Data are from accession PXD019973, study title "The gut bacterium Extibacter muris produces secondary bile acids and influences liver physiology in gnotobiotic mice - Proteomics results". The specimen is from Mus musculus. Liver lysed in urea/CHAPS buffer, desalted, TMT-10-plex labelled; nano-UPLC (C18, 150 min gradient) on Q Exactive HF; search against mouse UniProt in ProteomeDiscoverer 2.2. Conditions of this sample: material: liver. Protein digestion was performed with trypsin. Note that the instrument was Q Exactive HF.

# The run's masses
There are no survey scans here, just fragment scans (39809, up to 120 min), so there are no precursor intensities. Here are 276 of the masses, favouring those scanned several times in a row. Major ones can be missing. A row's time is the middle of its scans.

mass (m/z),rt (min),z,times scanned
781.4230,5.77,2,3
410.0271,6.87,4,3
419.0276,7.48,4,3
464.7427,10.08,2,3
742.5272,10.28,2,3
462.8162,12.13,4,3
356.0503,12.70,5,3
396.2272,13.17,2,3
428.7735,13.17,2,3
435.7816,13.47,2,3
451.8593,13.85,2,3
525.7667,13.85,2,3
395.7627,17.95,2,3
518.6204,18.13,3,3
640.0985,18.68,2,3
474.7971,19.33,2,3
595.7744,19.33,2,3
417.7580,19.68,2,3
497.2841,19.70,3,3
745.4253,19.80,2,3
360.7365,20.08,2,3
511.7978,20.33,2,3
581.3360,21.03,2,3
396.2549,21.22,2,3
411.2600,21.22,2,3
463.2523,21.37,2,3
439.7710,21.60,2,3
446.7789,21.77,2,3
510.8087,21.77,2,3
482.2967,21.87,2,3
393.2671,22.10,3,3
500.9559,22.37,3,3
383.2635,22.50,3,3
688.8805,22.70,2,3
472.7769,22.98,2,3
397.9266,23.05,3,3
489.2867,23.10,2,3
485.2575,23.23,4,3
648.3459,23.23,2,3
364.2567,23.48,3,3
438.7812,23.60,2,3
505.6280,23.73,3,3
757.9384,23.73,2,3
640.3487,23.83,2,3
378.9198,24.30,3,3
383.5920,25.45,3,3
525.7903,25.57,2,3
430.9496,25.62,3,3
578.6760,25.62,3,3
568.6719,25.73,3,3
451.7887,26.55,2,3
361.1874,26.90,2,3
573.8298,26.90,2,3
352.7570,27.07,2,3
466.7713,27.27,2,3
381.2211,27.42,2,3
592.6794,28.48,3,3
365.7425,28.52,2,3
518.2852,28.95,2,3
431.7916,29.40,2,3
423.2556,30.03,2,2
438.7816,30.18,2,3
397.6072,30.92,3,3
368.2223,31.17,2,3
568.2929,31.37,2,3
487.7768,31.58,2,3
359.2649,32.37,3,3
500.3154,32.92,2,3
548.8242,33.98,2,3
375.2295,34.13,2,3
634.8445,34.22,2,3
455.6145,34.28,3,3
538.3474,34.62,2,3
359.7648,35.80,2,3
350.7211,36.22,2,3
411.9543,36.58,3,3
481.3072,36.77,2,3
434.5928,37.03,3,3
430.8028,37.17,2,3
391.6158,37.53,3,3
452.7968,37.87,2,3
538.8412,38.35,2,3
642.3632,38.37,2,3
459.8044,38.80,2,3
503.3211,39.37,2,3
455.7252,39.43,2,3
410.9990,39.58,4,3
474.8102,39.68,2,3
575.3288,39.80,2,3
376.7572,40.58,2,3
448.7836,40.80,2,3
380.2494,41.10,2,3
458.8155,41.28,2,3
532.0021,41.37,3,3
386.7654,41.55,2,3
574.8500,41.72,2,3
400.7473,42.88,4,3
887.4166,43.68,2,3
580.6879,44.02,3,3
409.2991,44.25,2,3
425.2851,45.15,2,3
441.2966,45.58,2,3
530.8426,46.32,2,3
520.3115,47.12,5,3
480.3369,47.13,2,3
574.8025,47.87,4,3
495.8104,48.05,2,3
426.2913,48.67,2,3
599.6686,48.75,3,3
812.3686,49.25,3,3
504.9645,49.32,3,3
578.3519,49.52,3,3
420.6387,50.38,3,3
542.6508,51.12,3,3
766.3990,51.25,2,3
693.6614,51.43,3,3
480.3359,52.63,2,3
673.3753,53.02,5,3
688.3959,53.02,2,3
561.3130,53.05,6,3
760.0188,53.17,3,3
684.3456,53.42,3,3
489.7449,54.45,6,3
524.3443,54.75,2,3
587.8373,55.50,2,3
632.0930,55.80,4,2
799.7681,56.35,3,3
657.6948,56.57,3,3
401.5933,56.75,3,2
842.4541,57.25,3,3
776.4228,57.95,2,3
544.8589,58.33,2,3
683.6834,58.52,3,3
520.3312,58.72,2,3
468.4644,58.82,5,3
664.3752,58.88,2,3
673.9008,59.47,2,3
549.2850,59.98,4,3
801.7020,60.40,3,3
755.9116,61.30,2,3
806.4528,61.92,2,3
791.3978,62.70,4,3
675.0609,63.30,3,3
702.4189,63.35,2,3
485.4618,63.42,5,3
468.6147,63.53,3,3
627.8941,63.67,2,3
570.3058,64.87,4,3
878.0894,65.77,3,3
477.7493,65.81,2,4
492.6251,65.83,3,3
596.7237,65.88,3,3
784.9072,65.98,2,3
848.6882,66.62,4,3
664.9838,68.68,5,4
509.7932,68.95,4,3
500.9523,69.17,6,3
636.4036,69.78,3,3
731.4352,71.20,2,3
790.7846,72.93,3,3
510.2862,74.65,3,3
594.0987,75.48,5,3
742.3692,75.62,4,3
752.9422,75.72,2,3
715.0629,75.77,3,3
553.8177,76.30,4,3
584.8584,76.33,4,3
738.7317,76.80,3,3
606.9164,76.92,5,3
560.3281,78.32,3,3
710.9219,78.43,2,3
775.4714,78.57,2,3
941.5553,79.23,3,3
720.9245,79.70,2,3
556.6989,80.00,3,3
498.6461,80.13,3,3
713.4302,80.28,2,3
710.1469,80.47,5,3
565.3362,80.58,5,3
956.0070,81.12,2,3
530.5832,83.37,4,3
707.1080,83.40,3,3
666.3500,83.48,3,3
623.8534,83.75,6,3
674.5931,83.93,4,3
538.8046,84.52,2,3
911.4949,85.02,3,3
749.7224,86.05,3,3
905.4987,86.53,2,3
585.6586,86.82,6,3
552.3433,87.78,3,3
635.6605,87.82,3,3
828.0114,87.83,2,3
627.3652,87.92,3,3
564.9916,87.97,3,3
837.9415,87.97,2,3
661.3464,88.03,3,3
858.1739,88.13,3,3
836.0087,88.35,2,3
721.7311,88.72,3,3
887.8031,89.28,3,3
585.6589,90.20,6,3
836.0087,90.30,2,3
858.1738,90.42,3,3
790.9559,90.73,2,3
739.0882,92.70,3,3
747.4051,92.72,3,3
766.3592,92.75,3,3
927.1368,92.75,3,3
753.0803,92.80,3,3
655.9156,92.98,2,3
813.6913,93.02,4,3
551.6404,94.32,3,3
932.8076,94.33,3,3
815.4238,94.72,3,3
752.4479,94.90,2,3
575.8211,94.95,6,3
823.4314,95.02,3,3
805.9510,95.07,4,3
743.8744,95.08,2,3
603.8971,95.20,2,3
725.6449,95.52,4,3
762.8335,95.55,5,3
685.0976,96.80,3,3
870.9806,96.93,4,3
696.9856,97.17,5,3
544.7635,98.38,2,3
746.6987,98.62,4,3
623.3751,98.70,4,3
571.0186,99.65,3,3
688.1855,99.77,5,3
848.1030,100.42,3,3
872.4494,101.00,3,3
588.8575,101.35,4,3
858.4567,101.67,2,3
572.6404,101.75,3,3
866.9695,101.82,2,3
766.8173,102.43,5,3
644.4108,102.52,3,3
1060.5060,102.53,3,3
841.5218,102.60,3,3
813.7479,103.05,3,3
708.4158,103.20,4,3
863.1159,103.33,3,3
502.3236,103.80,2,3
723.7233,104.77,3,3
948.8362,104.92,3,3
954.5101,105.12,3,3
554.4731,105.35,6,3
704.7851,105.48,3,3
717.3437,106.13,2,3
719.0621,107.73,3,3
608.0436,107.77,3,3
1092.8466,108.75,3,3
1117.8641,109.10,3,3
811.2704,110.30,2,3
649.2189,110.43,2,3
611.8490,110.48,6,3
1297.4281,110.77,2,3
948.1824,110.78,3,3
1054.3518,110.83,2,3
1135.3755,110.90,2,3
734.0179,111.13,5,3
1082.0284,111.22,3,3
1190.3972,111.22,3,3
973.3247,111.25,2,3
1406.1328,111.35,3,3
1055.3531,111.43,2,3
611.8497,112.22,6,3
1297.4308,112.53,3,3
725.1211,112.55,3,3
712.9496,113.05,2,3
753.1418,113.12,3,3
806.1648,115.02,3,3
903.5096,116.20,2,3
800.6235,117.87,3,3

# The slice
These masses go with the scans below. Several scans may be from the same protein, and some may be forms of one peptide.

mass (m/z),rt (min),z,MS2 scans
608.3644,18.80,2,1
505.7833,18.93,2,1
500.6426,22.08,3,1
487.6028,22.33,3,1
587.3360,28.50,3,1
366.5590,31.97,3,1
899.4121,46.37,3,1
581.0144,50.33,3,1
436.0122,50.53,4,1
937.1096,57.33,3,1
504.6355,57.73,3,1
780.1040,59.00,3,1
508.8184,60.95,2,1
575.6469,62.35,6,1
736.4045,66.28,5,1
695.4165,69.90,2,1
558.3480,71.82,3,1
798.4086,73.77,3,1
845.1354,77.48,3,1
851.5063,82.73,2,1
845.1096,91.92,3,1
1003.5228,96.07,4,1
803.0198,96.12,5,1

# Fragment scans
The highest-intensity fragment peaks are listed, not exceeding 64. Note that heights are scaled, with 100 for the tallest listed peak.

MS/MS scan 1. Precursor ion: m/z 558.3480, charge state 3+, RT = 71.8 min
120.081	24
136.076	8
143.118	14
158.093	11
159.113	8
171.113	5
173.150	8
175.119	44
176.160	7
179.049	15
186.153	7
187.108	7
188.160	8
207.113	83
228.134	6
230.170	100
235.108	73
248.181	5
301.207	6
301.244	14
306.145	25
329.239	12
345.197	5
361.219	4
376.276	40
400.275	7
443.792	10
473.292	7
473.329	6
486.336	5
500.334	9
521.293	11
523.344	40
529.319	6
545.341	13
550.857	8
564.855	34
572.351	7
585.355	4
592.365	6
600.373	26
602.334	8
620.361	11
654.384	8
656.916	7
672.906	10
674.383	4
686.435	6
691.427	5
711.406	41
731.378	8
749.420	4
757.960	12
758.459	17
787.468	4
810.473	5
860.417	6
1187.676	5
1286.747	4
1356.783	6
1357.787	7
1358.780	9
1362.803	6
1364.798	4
Sequence: (+229.16)-VAEK(+229.16)LEALSVR, near certain
Explained peaks: y1-NH3 at 158.093, y1 at 175.119, intact tag at 230.170, a1 at 301.244, b1 at 329.239, y3 at 361.219, b2 at 400.275, b4^2+ at 443.792, b5^2+ at 500.334, b3 at 529.319, y5 at 545.341, b6^2+ at 564.855, b7^2+ at 600.373, b8^2+ at 656.916, y10^2+ at 672.906, y6 at 674.383, b9-H2O^2+ at 691.427, y7 at 787.468

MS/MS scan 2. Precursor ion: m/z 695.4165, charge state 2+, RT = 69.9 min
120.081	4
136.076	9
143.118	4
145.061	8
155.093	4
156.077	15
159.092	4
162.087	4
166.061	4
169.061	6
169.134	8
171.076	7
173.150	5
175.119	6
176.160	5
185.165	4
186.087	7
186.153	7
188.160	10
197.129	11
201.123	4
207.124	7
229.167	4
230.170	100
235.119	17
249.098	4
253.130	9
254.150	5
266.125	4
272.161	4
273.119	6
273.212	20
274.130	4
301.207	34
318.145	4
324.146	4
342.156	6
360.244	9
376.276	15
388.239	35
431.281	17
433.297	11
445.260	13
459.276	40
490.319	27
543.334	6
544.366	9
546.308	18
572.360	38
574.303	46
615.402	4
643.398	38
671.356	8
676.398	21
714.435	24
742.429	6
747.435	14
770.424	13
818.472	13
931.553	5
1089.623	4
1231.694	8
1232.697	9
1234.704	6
Sequence: (+229.16)-ASALAAWGGK(+229.16), near certain
Explained peaks: imm. W at 159.092, intact tag at 230.170, int(SAL-H2O) at 254.150, int(SAL) at 272.161, a1 at 273.212, b1 at 301.207, a2 at 360.244, y1 at 376.276, b2 at 388.239, a3 at 431.281, y2 at 433.297, b3 at 459.276, y3 at 490.319, a4 at 544.366, b4 at 572.360, a5 at 615.402, b5 at 643.398, y4 at 676.398, b6 at 714.435, y5 at 747.435, y6 at 818.472, y7 at 931.553, y9 at 1089.623

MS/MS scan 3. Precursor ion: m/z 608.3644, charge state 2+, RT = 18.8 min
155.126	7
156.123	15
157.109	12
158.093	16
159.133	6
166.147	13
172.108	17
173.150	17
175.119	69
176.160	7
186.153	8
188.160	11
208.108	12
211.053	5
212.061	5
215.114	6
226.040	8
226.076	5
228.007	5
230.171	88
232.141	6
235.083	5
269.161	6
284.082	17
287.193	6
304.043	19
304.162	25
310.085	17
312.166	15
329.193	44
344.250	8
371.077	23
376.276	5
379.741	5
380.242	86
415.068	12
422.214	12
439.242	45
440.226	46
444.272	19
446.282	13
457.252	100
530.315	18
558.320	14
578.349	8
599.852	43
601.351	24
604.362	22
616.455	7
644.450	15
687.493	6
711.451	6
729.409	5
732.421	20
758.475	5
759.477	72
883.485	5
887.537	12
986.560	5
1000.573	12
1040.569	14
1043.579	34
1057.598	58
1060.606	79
Sequence: (+229.16)-GK(+229.16)DQPGR, near certain
Explained peaks: y1-H2O at 157.109, y1-NH3 at 158.093, y1 at 175.119, y2-NH3 at 215.114, intact tag at 230.171, y2 at 232.141, b1 at 287.193, y3-NH3 at 312.166, y3 at 329.193, y4-H2O at 439.242, y4-NH3 at 440.226, b4^2+ at 444.272, y4 at 457.252, precursor-NH3^2+ at 599.852, int(K(+229.16)DQ) at 601.351, a2 at 616.455, b2 at 644.450, b3 at 759.477, b4 at 887.537

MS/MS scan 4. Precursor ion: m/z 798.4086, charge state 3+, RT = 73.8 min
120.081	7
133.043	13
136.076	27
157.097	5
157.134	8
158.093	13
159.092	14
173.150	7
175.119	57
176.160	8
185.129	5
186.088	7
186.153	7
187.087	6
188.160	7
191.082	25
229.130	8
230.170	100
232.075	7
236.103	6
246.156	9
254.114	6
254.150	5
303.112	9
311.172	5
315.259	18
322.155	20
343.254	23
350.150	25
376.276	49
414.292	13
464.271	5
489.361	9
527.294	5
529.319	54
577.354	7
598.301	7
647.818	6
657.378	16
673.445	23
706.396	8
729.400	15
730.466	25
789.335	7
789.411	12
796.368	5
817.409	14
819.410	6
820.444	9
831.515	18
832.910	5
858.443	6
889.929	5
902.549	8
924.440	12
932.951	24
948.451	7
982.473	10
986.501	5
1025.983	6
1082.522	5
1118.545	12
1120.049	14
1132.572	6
Sequence: no peptide assigned

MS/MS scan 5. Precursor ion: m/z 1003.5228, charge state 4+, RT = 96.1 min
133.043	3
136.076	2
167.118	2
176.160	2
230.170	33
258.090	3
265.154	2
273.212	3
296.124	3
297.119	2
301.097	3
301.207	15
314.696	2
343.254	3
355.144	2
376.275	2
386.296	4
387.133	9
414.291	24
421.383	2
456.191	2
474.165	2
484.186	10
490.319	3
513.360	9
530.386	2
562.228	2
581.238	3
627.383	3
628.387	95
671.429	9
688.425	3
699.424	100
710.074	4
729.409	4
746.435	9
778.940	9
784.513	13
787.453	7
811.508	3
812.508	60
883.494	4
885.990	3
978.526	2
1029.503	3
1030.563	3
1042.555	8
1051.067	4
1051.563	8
Sequence: (+229.16)-AIVDALPPPC(+57.02)ESAC(+57.02)SLPTDVDK(+229.16)WFHQQK(+229.16)N, very likely
Explained peaks: imm. C(cam) at 133.043, intact tag at 230.170, int(PC(+57.02)) at 258.090, a1 at 273.212, b1 at 301.207, int(PPC(+57.02)) at 355.144, a2 at 386.296, int(PC(+57.02)E) at 387.133, b2 at 414.291, int(PC(+57.02)ES) at 474.165, int(PPC(+57.02)E) at 484.186, y2 at 490.319, b3 at 513.360, int(PPPC(+57.02)E) at 581.238, b4 at 628.387, a5 at 671.429, b5 at 699.424, y4-NH3 at 729.409, y4 at 746.435, y8-NH3^2+ at 778.940, a6 at 784.513, y8^2+ at 787.453, b6 at 812.508, y5 at 883.494, y10-NH3^2+ at 885.990, y6 at 1030.563, y13-NH3^2+ at 1042.555, y13^2+ at 1051.067, y13^2+ isotope at 1051.563

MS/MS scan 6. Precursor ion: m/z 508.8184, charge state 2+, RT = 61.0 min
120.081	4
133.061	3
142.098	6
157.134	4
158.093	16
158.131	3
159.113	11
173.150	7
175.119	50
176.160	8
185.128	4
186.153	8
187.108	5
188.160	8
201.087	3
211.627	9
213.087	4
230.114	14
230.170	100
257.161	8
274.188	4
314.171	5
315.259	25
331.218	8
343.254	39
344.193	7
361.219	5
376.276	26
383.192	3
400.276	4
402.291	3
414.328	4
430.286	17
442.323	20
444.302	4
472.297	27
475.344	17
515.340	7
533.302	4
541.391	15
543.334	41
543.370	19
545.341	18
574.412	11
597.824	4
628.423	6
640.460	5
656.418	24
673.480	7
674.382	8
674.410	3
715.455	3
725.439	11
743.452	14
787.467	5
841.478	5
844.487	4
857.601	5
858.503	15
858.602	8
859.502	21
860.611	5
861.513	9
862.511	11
Against scan 1, this peptide measures about 656.40 Da lighter. Shared peaks include scan 1's y1, y3, y5 and y6.
Sequence: (+229.16)-LEALSVR, near certain
Explained peaks: y1-NH3 at 158.093, y1 at 175.119, intact tag at 230.170, y2-NH3 at 257.161, y2 at 274.188, int(EAL) at 314.171, a1 at 315.259, b1 at 343.254, y3-NH3 at 344.193, y3 at 361.219, a2 at 444.302, b2 at 472.297, a3 at 515.340, b3 at 543.334, y5 at 545.341, a4 at 628.423, b4 at 656.418, y6 at 674.382, a5 at 715.455, b5-H2O at 725.439, b5 at 743.452

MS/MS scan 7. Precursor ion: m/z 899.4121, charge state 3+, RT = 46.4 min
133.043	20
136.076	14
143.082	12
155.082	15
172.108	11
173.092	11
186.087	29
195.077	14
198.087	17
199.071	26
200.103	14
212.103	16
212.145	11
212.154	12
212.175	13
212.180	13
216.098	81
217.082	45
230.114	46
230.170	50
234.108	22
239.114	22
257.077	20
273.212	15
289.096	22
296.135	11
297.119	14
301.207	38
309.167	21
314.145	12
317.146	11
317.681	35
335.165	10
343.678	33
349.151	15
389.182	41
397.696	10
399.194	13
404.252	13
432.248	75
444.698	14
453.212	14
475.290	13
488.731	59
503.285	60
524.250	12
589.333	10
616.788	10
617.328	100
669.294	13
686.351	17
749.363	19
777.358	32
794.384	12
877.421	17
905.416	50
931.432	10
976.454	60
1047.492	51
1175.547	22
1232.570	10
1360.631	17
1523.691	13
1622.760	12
Sequence: (+229.16)-AMANC(+57.02)QAAQGQYVHTGSSGAAATQS, very likely
Explained peaks: imm. C(cam) at 133.043, imm. Y at 136.076, int(AA) at 143.082, int(AT-H2O) at 155.082, int(QA-CO) at 172.108, int(AT) at 173.092, int(AN) at 186.087, int(QA) at 200.103, int(TQ-H2O) at 212.103, y2-H2O at 216.098, y2-NH3 at 217.082, int(TQ) at 230.114, intact tag at 230.170, y2 at 234.108, int(HT) at 239.114, a1 at 273.212, int(C(+57.02)Q) at 289.096, int(HTG) at 296.135, b1 at 301.207, int(QGQ) at 314.145, y3-H2O at 317.146, int(GQY) at 349.151, a2 at 404.252, b2 at 432.248, a3 at 475.290, b3 at 503.285, a4 at 589.333, b4 at 617.328, a5 at 749.363, b5 at 777.358, a6 at 877.421, b6 at 905.416, b7 at 976.454, b8 at 1047.492, b9 at 1175.547, b10 at 1232.570, b11 at 1360.631, b12 at 1523.691, b13 at 1622.760

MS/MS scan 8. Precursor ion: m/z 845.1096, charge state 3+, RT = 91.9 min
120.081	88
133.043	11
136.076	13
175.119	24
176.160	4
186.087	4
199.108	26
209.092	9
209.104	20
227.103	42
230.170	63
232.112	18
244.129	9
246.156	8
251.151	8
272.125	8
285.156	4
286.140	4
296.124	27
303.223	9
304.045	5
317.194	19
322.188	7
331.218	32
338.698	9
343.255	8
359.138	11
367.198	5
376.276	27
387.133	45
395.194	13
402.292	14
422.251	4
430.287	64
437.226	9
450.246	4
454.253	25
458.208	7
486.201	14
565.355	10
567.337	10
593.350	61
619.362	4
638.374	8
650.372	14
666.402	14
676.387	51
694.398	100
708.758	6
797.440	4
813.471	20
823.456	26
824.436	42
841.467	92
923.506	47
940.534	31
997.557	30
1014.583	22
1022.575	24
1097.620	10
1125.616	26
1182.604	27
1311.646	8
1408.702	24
Sequence: (+229.16)-TVYTFVGQPEC(+57.02)VVEGALHAAR, near certain
Explained peaks: imm. F at 120.081, imm. C(cam) at 133.043, imm. Y at 136.076, y1 at 175.119, int(GQ) at 186.087, int(PE-CO) at 199.108, int(PE-H2O) at 209.092, int(HA) at 209.104, int(PE) at 227.103, intact tag at 230.170, y2 at 246.156, int(LH) at 251.151, int(VGQ) at 285.156, int(VEG) at 286.140, a1 at 303.223, y3 at 317.194, int(ALH) at 322.188, b1 at 331.218, int(PEC(+57.02)) at 387.133, a2 at 402.292, b2 at 430.287, y4-NH3 at 437.226, y4 at 454.253, int(PEC(+57.02)V) at 486.201, a3 at 565.355, y5 at 567.337, b3 at 593.350, y6 at 638.374, a4 at 666.402, b4-H2O at 676.387, b4 at 694.398, a5 at 813.471, b5-H2O at 823.456, y8 at 824.436, b5 at 841.467, y9 at 923.506, b6 at 940.534, b7 at 997.557, y10 at 1022.575, a8 at 1097.620, b8 at 1125.616, y11 at 1182.604, y12 at 1311.646, y13 at 1408.702

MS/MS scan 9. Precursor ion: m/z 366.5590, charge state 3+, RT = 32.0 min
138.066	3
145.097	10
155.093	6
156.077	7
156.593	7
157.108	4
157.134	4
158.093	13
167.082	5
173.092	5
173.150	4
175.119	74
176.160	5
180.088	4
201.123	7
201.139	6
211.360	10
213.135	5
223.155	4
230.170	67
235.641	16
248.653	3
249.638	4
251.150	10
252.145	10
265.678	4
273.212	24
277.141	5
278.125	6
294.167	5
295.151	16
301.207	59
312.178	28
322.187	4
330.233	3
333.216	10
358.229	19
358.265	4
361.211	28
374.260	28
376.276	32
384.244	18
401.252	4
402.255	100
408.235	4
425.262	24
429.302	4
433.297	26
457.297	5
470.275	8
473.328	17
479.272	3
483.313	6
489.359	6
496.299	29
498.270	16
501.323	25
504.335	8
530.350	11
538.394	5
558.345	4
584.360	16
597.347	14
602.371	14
Sequence: (+229.16)-ATVTALHR, near certain
Explained peaks: int(TA-CO) at 145.097, y2^2+ at 156.593, y1-H2O at 157.108, y1-NH3 at 158.093, int(TA) at 173.092, y1 at 175.119, int(TV) at 201.123, y3^2+ at 213.135, int(LH-CO) at 223.155, intact tag at 230.170, y4^2+ at 248.653, int(LH) at 251.150, a1 at 273.212, y2-H2O at 294.167, y2-NH3 at 295.151, b1 at 301.207, y2 at 312.178, int(ALH) at 322.187, a2 at 374.260, b2-H2O at 384.244, b2 at 402.255, y3-NH3 at 408.235, y3 at 425.262, a3 at 473.328, y4-NH3 at 479.272, b3-H2O at 483.313, y4 at 496.299, b3 at 501.323, b4-H2O at 584.360, y5 at 597.347, b4 at 602.371

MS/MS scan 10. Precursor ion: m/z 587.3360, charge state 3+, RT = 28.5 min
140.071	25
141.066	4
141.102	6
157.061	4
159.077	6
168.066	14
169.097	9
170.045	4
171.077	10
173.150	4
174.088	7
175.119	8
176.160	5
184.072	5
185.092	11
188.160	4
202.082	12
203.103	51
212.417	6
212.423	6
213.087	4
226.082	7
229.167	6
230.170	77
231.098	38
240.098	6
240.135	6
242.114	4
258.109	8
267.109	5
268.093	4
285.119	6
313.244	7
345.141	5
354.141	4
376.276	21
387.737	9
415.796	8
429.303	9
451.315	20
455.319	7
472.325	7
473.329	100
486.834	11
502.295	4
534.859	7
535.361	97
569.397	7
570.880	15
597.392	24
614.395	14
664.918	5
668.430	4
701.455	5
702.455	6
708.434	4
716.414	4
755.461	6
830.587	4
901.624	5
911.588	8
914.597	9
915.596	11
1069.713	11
Sequence: TENSTSAPAAK(+229.16)PK(+229.16), near certain
Explained peaks: int(SA-H2O) at 141.066, int(AP-CO) at 141.102, int(SA) at 159.077, int(AP) at 169.097, int(NS-CO) at 174.088, int(NS-H2O) at 184.072, int(NS) at 202.082, a2 at 203.103, b2-H2O at 213.087, intact tag at 230.170, b2 at 231.098, int(APA) at 240.135, b3 at 345.141, y1 at 376.276, y3^2+ at 415.796, int(AK(+229.16)) at 429.303, y4^2+ at 451.315, y2-H2O at 455.319, y2 at 473.329, y5^2+ at 486.834, y6^2+ at 535.361, y7^2+ at 570.880, int(PAAK(+229.16)) at 597.392, y8^2+ at 614.395, y9^2+ at 664.918, y10^2+ at 708.434, y3 at 830.587, y4 at 901.624, y6 at 1069.713

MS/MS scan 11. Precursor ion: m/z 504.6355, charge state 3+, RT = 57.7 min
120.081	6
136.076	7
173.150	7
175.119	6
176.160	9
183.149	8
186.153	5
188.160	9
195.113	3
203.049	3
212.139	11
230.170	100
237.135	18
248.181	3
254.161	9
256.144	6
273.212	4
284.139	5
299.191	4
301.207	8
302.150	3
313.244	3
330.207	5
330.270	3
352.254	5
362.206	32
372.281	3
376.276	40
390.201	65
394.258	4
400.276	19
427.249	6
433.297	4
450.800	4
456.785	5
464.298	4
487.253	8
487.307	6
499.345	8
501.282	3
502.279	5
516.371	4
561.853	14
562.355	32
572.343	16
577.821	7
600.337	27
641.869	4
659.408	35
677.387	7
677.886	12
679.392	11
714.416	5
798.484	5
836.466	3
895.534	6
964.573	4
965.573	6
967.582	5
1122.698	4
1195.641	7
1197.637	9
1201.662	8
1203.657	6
Sequence: (+229.16)-C(+57.02)PLPRPWK(+229.16), near certain
Explained peaks: intact tag at 230.170, int(PR) at 254.161, int(PW-CO) at 256.144, int(PW) at 284.139, y3^2+ at 330.207, a1 at 362.206, y1 at 376.276, b1 at 390.201, b5^2+ at 427.249, y5^2+ at 456.785, int(PLPR) at 464.298, b2 at 487.253, y7^2+ at 561.853, y2 at 562.355, a3 at 572.343, b3 at 600.337, y3 at 659.408, y4-NH3 at 798.484, b5-NH3 at 836.466, y5-NH3 at 895.534, y7 at 1122.698

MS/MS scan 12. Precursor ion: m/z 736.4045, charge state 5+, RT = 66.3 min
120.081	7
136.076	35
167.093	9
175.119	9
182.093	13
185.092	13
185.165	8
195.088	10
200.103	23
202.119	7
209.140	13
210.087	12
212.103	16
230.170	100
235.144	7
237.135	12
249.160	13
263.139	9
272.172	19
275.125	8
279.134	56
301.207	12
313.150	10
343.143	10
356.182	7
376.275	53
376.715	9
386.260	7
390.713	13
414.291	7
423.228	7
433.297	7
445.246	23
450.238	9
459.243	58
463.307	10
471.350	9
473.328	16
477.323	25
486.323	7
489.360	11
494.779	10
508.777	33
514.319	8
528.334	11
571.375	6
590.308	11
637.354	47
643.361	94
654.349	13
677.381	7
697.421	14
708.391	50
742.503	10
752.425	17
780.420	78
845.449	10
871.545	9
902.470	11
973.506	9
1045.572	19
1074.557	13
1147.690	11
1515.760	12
Sequence: (+229.16)-ALNDHHVYLEGTLLK(+229.16)PNMVTAGHAC(+57.02)TK(+229.16), near certain
Explained peaks: imm. Y at 136.076, int(GH-CO) at 167.093, int(GH) at 195.088, int(HV-CO) at 209.140, int(PN) at 212.103, intact tag at 230.170, int(VY-CO) at 235.144, int(HV) at 237.135, int(VY) at 263.139, int(HH) at 275.125, b1 at 301.207, int(PNM) at 343.143, y1 at 376.275, b5^2+ at 390.713, b2 at 414.291, y5^2+ at 423.228, b6-H2O^2+ at 450.238, b6^2+ at 459.243, int(LK(+229.16)) at 471.350, y2 at 477.323, b7^2+ at 508.777, b3 at 528.334, b8^2+ at 590.308, y3 at 637.354, b4 at 643.361, y4 at 708.391, a5 at 752.425, b5 at 780.420, y5 at 845.449, y6 at 902.470, y7 at 973.506, y8 at 1074.557, y12 at 1515.760

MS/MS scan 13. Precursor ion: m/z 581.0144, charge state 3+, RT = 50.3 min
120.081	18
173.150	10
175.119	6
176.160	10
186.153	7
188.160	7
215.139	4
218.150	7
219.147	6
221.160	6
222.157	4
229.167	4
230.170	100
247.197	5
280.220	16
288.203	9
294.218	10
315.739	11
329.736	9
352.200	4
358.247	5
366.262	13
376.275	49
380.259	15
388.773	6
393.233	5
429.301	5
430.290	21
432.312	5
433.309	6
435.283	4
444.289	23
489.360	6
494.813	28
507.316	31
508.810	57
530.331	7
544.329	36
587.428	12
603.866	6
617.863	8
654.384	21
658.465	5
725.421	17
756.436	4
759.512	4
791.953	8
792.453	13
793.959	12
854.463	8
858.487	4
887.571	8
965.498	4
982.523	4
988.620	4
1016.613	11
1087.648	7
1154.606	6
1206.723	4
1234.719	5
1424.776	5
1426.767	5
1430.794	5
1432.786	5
Sequence: (+229.16)-K(+229.16)ATQEAFMK(+229.16), near certain
Explained peaks: imm. F at 120.081, intact tag at 230.170, b1^2+ at 294.218, b2^2+ at 329.736, y1 at 376.275, b3^2+ at 380.259, b4-H2O^2+ at 435.283, b4^2+ at 444.289, y2 at 507.316, b5^2+ at 508.810, b6^2+ at 544.329, b1 at 587.428, b7^2+ at 617.863, y3 at 654.384, b2 at 658.465, y4 at 725.421, b3 at 759.512, y5 at 854.463, b4 at 887.571, y6-NH3 at 965.498, y6 at 982.523, a5 at 988.620, b5 at 1016.613, b6 at 1087.648, y8 at 1154.606, a7 at 1206.723, b7 at 1234.719

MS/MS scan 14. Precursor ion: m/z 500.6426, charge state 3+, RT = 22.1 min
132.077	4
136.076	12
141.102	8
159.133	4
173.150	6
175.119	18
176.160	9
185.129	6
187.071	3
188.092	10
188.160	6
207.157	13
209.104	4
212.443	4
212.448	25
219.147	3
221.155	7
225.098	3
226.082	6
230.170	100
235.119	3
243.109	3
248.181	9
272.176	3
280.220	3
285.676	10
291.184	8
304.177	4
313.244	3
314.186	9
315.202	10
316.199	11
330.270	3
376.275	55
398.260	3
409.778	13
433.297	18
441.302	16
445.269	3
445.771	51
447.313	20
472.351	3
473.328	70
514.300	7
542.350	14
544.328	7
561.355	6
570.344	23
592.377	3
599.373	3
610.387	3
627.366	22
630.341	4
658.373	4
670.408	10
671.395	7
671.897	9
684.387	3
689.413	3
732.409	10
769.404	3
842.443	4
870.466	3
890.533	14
Sequence: (+229.16)-K(+229.16)STDHPK(+229.16), very likely
Explained peaks: intact tag at 230.170, y1 at 376.275, b4^2+ at 445.771, y2 at 473.328, b5^2+ at 514.300, y3-H2O at 592.377, y3 at 610.387, b4 at 890.533

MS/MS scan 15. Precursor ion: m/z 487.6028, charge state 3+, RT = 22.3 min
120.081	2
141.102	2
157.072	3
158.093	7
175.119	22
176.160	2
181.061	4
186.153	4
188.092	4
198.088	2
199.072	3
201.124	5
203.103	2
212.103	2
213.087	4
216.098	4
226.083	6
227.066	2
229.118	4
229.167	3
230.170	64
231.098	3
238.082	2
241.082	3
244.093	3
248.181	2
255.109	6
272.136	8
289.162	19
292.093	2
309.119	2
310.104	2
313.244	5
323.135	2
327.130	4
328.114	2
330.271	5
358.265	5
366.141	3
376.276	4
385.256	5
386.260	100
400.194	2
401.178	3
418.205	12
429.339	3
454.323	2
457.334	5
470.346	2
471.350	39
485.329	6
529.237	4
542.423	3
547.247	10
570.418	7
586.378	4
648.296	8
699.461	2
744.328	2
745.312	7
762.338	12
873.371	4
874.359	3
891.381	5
Sequence: IK(+229.16)VENTEENR, near certain
Explained peaks: y1-NH3 at 158.093, y1 at 175.119, intact tag at 230.170, y2-NH3 at 272.136, y2 at 289.162, y3-H2O at 400.194, y3-NH3 at 401.178, y3 at 418.205, b2-NH3 at 454.323, b2 at 471.350, y4-H2O at 529.237, a3 at 542.423, y4 at 547.247, b3 at 570.418, int(K(+229.16)VE) at 586.378, y5 at 648.296, b4 at 699.461, y6-H2O at 744.328, y6-NH3 at 745.312, y6 at 762.338, y7-H2O at 873.371, y7-NH3 at 874.359, y7 at 891.381

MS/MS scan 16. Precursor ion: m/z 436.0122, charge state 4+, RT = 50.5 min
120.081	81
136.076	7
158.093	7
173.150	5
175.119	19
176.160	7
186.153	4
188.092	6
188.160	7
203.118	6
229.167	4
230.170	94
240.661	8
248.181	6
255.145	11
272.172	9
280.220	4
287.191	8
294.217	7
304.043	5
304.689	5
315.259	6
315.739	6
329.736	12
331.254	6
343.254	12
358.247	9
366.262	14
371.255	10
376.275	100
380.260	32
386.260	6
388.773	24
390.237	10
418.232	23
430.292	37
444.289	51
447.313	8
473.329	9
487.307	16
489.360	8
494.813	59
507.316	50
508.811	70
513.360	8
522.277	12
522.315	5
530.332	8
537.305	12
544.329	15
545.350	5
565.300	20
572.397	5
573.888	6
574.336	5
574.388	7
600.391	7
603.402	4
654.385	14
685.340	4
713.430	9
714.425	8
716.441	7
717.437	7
The same neutral mass as scan 13, at another charge and at about the same time. Recurring here: scan 13's b2^2+, b3^2+, b4^2+, b5^2+, b6^2+, y1, y2 and y3.
Sequence: (+229.16)-K(+229.16)ATQEAFMK(+229.16), near certain
Explained peaks: imm. F at 120.081, intact tag at 230.170, b1^2+ at 294.217, b2^2+ at 329.736, b3-H2O^2+ at 371.255, y1 at 376.275, b3^2+ at 380.260, b4^2+ at 444.289, y2 at 507.316, b5^2+ at 508.811, b6^2+ at 544.329, y3 at 654.385

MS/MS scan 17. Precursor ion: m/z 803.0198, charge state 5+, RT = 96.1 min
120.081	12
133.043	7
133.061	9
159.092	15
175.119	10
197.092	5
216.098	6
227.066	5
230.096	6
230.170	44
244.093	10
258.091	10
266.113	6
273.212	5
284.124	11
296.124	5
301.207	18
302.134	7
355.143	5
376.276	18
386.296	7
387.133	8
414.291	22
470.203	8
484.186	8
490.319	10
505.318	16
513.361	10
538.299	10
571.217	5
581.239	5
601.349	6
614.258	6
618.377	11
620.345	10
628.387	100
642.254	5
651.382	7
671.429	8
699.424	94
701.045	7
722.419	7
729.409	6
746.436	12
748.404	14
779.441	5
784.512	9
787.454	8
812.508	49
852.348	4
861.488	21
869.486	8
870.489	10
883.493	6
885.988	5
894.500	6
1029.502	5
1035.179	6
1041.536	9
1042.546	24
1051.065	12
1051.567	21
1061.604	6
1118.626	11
Same neutral mass as scan 5, in a different charge state and at about the same time. Shared peaks include scan 5's b4, b5, b6, y2, y4, y5, y8^2+ and y13^2+.
Sequence: (+229.16)-AIVDALPPPC(+57.02)ESAC(+57.02)SLPTDVDK(+229.16)WFHQQK(+229.16)N, near certain
Explained peaks: imm. F at 120.081, imm. C(cam) at 133.043, y1 at 133.061, imm. W at 159.092, int(PC(+57.02)-CO) at 230.096, intact tag at 230.170, int(PC(+57.02)) at 258.091, a1 at 273.212, b1 at 301.207, int(PPC(+57.02)) at 355.143, a2 at 386.296, int(PC(+57.02)E) at 387.133, b2 at 414.291, int(PPC(+57.02)E) at 484.186, y2 at 490.319, b3 at 513.361, int(PPC(+57.02)ES) at 571.217, int(PPPC(+57.02)E) at 581.239, y3-NH3 at 601.349, y3 at 618.377, b4 at 628.387, int(PPC(+57.02)ESA) at 642.254, a5 at 671.429, b5 at 699.424, y13^3+ at 701.045, y4-NH3 at 729.409, y4 at 746.436, a6 at 784.512, y8^2+ at 787.454, b6 at 812.508, y5 at 883.493, y10-NH3^2+ at 885.988, y10^2+ at 894.500, y13-NH3^2+ at 1042.546, y13^2+ at 1051.065, y13^2+ isotope at 1051.567

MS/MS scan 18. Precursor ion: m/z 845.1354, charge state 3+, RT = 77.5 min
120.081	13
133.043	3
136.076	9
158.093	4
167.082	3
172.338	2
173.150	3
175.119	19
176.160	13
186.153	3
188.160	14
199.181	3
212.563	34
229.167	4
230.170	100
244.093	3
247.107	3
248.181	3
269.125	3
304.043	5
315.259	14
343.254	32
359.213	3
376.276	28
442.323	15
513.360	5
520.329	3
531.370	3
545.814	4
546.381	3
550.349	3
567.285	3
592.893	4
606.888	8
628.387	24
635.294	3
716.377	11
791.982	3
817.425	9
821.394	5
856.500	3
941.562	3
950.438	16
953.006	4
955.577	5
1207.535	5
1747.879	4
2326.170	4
Sequence: (+229.16)-IVAN(+0.98)GK(+229.16)GILAADESVGTMGNR selected as M+1, very likely
Explained peaks: y1-NH3 at 158.093, y1 at 175.119, intact tag at 230.170, int(AN(+0.98)G) at 244.093, a1 at 315.259, b1 at 343.254, b2 at 442.323, b3 at 513.360, b7^2+ at 550.349, b8^2+ at 606.888, b4 at 628.387, y6 at 635.294, b12^2+ at 791.982, y8 at 821.394, b13^2+ at 856.500, y9 at 950.438, y17^2+ at 953.006, y12 at 1207.535

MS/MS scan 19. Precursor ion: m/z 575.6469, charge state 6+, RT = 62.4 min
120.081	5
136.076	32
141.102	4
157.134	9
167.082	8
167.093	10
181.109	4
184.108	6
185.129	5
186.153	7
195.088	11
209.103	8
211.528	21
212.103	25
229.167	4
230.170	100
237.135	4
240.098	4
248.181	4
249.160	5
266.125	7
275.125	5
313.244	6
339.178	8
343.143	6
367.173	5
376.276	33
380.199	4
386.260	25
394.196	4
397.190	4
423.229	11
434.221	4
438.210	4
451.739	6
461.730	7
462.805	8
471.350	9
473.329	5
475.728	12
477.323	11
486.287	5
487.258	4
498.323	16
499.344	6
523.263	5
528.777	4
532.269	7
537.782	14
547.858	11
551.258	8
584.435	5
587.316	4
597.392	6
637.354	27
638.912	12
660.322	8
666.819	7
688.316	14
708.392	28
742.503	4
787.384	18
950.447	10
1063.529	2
Against scan 12, this peptide measures about 229.15 Da lighter. Recurring here: that scan's y1, y2, y3, y4 and y5^2+. Moved by the same mass, divided by the ion's charge: that scan's b5 to 551.258, b7^2+ to 394.196, b8^2+ to 475.728.
Sequence: ALNDHHVYLEGTLLK(+229.16)PNMVTAGHAC(+57.02)TK(+229.16), very likely
Explained peaks: imm. Y at 136.076, a2 at 157.134, int(GH-CO) at 167.093, int(HA-CO) at 181.109, int(PN-CO) at 184.108, b2 at 185.129, int(GH) at 195.088, int(HA) at 209.103, int(PN) at 212.103, intact tag at 230.170, int(HV) at 237.135, int(AGH) at 266.125, int(HH) at 275.125, int(PNM) at 343.143, int(TAGH) at 367.173, y1 at 376.276, b7^2+ at 394.196, y5^2+ at 423.229, y6^2+ at 451.739, int(LK(+229.16)) at 471.350, b8^2+ at 475.728, y2 at 477.323, y7^2+ at 487.258, b9-H2O^2+ at 523.263, y8-H2O^2+ at 528.777, b9^2+ at 532.269, y8^2+ at 537.782, b5 at 551.258, int(LLK(+229.16)) at 584.435, y9^2+ at 587.316, y3 at 637.354, a6 at 660.322, b12-H2O^2+ at 666.819, b6 at 688.316, y4 at 708.392, b7 at 787.384, b8 at 950.447, b9 at 1063.529

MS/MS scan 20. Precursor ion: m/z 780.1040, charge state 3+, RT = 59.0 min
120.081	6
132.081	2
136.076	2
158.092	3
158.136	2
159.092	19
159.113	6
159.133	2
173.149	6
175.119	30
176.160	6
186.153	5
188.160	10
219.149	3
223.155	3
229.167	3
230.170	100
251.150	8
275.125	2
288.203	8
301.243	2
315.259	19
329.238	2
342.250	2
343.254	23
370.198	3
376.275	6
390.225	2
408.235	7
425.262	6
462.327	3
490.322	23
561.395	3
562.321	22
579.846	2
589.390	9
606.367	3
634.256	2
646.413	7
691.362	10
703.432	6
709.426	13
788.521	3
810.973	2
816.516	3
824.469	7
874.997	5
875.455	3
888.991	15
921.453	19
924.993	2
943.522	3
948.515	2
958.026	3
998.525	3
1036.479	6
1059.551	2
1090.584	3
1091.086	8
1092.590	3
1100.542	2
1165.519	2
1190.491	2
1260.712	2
Sequence: (+229.16)-IFVGGIK(+229.16)EDTEEHHLR, toss-up; or (+229.16)-LFVGGIK(+229.16)EDTEEHHLR, toss-up
The I/L forms fit the peaks equally well.
Explained peaks for the first candidate: imm. F at 120.081, y1-NH3 at 158.092, y1 at 175.119, int(HL-CO) at 223.155, intact tag at 230.170, int(HL) at 251.150, int(HH) at 275.125, y2 at 288.203, a1 at 315.259, b1 at 343.254, y3-NH3 at 408.235, y3 at 425.262, a2 at 462.327, b2 at 490.322, a3 at 561.395, y4 at 562.321, b3 at 589.390, b4 at 646.413, y5 at 691.362, b5 at 703.432, b9^2+ at 709.426, a6 at 788.521, b6 at 816.516, b11^2+ at 824.469, y13^2+ at 875.455, b12^2+ at 888.991, y7 at 921.453, y14^2+ at 924.993, b13-H2O^2+ at 948.515, y15^2+ at 998.525, y8 at 1036.479, y9 at 1165.519

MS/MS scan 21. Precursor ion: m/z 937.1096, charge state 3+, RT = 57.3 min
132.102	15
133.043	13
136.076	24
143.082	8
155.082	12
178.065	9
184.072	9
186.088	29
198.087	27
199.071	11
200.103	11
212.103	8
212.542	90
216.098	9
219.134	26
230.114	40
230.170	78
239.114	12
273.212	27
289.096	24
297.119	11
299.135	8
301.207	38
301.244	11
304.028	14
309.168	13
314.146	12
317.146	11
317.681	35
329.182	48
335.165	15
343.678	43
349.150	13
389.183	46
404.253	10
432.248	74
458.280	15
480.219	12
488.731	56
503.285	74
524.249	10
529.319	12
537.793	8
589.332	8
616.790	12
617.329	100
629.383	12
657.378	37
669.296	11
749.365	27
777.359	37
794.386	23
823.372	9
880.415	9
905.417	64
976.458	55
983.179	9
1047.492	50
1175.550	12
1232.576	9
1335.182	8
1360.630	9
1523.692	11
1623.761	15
Relative to scan 7, the neutral mass is about 113.09 Da heavier. Shared peaks include that scan's b5, b6, b7, b8, b9, b10, b11 and b12.
Sequence: (+229.16)-AMANC(+57.02)QAAQGQYVHTGSSGAAATQSL, near certain
Explained peaks: y1 at 132.102, imm. C(cam) at 133.043, imm. Y at 136.076, int(AA) at 143.082, int(AN) at 186.088, int(QS-H2O) at 198.087, int(QA) at 200.103, int(TQ-H2O) at 212.103, int(QS) at 216.098, y2 at 219.134, int(TQ) at 230.114, intact tag at 230.170, int(HT) at 239.114, a1 at 273.212, int(C(+57.02)Q) at 289.096, int(TQS-H2O) at 299.135, b1 at 301.207, int(QGQ) at 314.146, int(TQS) at 317.146, y3-H2O at 329.182, int(GQY) at 349.150, a2 at 404.253, b2 at 432.248, b3 at 503.285, a4 at 589.332, b4 at 617.329, a5 at 749.365, b5 at 777.359, b14^2+ at 880.415, b6 at 905.417, b7 at 976.458, b8 at 1047.492, b9 at 1175.550, b10 at 1232.576, b11 at 1360.630, b12 at 1523.692

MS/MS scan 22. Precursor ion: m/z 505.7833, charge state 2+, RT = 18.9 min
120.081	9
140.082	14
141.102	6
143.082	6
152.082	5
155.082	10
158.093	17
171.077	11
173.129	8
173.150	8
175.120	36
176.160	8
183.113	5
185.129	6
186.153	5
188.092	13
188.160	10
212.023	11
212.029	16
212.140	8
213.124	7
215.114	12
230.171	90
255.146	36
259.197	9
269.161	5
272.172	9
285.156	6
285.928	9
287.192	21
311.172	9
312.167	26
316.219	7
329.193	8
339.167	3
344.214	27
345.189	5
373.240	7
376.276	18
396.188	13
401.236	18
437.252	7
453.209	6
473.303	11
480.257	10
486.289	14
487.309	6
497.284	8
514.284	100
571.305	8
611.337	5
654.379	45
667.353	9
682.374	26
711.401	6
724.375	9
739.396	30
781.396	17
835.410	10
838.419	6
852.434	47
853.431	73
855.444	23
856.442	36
Sequence: (+229.16)-GGP(+15.99)GPAGPR, likely
Explained peaks: y1-NH3 at 158.093, y1 at 175.120, intact tag at 230.171, y2-NH3 at 255.146, a1 at 259.197, y2 at 272.172, b1 at 287.192, y3-NH3 at 312.167, a2 at 316.219, y3 at 329.193, int(P(+15.99)GPA) at 339.167, b2 at 344.214, int(P(+15.99)GPAG) at 396.188, y5-NH3 at 480.257, a4 at 486.289, y5 at 497.284, b4 at 514.284, b5 at 611.337, a6 at 654.379, y7 at 667.353, b6 at 682.374, a7 at 711.401, y8 at 724.375, b7 at 739.396

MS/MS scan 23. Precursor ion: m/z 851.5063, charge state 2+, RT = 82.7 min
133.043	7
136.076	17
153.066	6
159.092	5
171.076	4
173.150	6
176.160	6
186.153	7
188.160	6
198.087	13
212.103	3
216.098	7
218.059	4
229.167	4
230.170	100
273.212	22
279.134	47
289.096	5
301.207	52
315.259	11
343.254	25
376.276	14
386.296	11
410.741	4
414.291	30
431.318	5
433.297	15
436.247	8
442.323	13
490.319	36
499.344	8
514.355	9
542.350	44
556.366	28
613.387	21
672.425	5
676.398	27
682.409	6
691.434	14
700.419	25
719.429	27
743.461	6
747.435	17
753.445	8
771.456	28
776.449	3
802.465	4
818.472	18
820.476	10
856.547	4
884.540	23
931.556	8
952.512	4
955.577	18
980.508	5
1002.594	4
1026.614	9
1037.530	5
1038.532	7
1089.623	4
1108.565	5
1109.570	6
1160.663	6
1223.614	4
Compared with scan 2, this peptide measures about 312.18 Da heavier. Shared peaks include that scan's y1, y2, y3, y4, y5, y6, y7 and y9. Moved by the same mass: that scan's b2 to 700.419 (b5 here), b3 to 771.456 (b6 here), b4 to 884.540 (b7 here), b5 to 955.577 (b8 here), b6 to 1026.614 (b9 here).
Sequence: (+229.16)-ALQASALAAWGGK(+229.16), near certain
Explained peaks: imm. W at 159.092, intact tag at 230.170, a1 at 273.212, b1 at 301.207, y1 at 376.276, a2 at 386.296, b2 at 414.291, y2 at 433.297, y3 at 490.319, a3 at 514.355, b3 at 542.350, b4 at 613.387, a5 at 672.425, y4 at 676.398, b5-H2O at 682.409, b5 at 700.419, a6 at 743.461, y5 at 747.435, b6-H2O at 753.445, b6 at 771.456, y6 at 818.472, a7 at 856.547, b7 at 884.540, y7 at 931.556, b8 at 955.577, y8 at 1002.594, b9 at 1026.614, y9 at 1089.623, y10 at 1160.663

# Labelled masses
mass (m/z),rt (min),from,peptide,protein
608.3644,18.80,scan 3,(+229.16)-GK(+229.16)DQPGR,Ftcd
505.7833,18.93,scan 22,(+229.16)-GGP(+15.99)GPAGPR (uncertain),"Col3a1, if the peptide is right"
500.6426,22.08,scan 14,(+229.16)-K(+229.16)STDHPK(+229.16),H1-0
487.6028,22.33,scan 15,IK(+229.16)VENTEENR,Aldob
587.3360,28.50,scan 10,TENSTSAPAAK(+229.16)PK(+229.16),H1-0
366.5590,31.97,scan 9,(+229.16)-ATVTALHR,Aldob
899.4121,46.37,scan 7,(+229.16)-AMANC(+57.02)QAAQGQYVHTGSSGAAATQS,Aldob
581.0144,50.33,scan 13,(+229.16)-K(+229.16)ATQEAFMK(+229.16),Aldob
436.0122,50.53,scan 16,(+229.16)-K(+229.16)ATQEAFMK(+229.16),Aldob
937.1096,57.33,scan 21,(+229.16)-AMANC(+57.02)QAAQGQYVHTGSSGAAATQSL,Aldob
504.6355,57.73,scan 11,(+229.16)-C(+57.02)PLPRPWK(+229.16),Aldob
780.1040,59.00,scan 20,(+229.16)-IFVGGIK(+229.16)EDTEEHHLR (I or L uncertain),Hnrnpa2b1 (or a close relative)
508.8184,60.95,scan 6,(+229.16)-LEALSVR,Ranbp1
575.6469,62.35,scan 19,ALNDHHVYLEGTLLK(+229.16)PNMVTAGHAC(+57.02)TK(+229.16),Aldob
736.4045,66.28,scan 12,(+229.16)-ALNDHHVYLEGTLLK(+229.16)PNMVTAGHAC(+57.02)TK(+229.16),Aldob
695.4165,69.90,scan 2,(+229.16)-ASALAAWGGK(+229.16),Aldob
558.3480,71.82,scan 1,(+229.16)-VAEK(+229.16)LEALSVR,Ranbp1
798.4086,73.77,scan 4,unlabelled,-
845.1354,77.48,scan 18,(+229.16)-IVAN(+0.98)GK(+229.16)GILAADESVGTMGNR selected as M+1,Aldob
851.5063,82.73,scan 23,(+229.16)-ALQASALAAWGGK(+229.16),Aldob
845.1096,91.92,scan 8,(+229.16)-TVYTFVGQPEC(+57.02)VVEGALHAAR,Ftcd
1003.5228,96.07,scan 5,(+229.16)-AIVDALPPPC(+57.02)ESAC(+57.02)SLPTDVDK(+229.16)WFHQQK(+229.16)N,Ppa1
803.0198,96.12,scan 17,(+229.16)-AIVDALPPPC(+57.02)ESAC(+57.02)SLPTDVDK(+229.16)WFHQQK(+229.16)N,Ppa1

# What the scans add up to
- Scans 1 and 6: 2 peptides of Ran-specific GTPase-activating protein (Ranbp1, P34022). These scans cover residues 179-189 of its 203 residues.
- Scans 2, 7, 9, 11, 12, 13, 15, 16, 18, 19, 21 and 23: 10 peptides of Fructose-bisphosphate aldolase B (Aldob, Q91Y97). These scans cover residues 23-43, 47-56, 216-242, 252-259, 290-297, 305-317, 322-330 and 332-357 of its 364 residues.
- Scans 3 and 8: 2 peptides of Formimidoyltransferase-cyclodeaminase (Ftcd, Q91XD4). These scans cover residues 47-67 and 209-215 of its 541 residues.
- Scans 10 and 14: 2 peptides of Histone H1.0 (H1-0, P10922). These scans cover residues 2-14 and 21-27 of its 194 residues.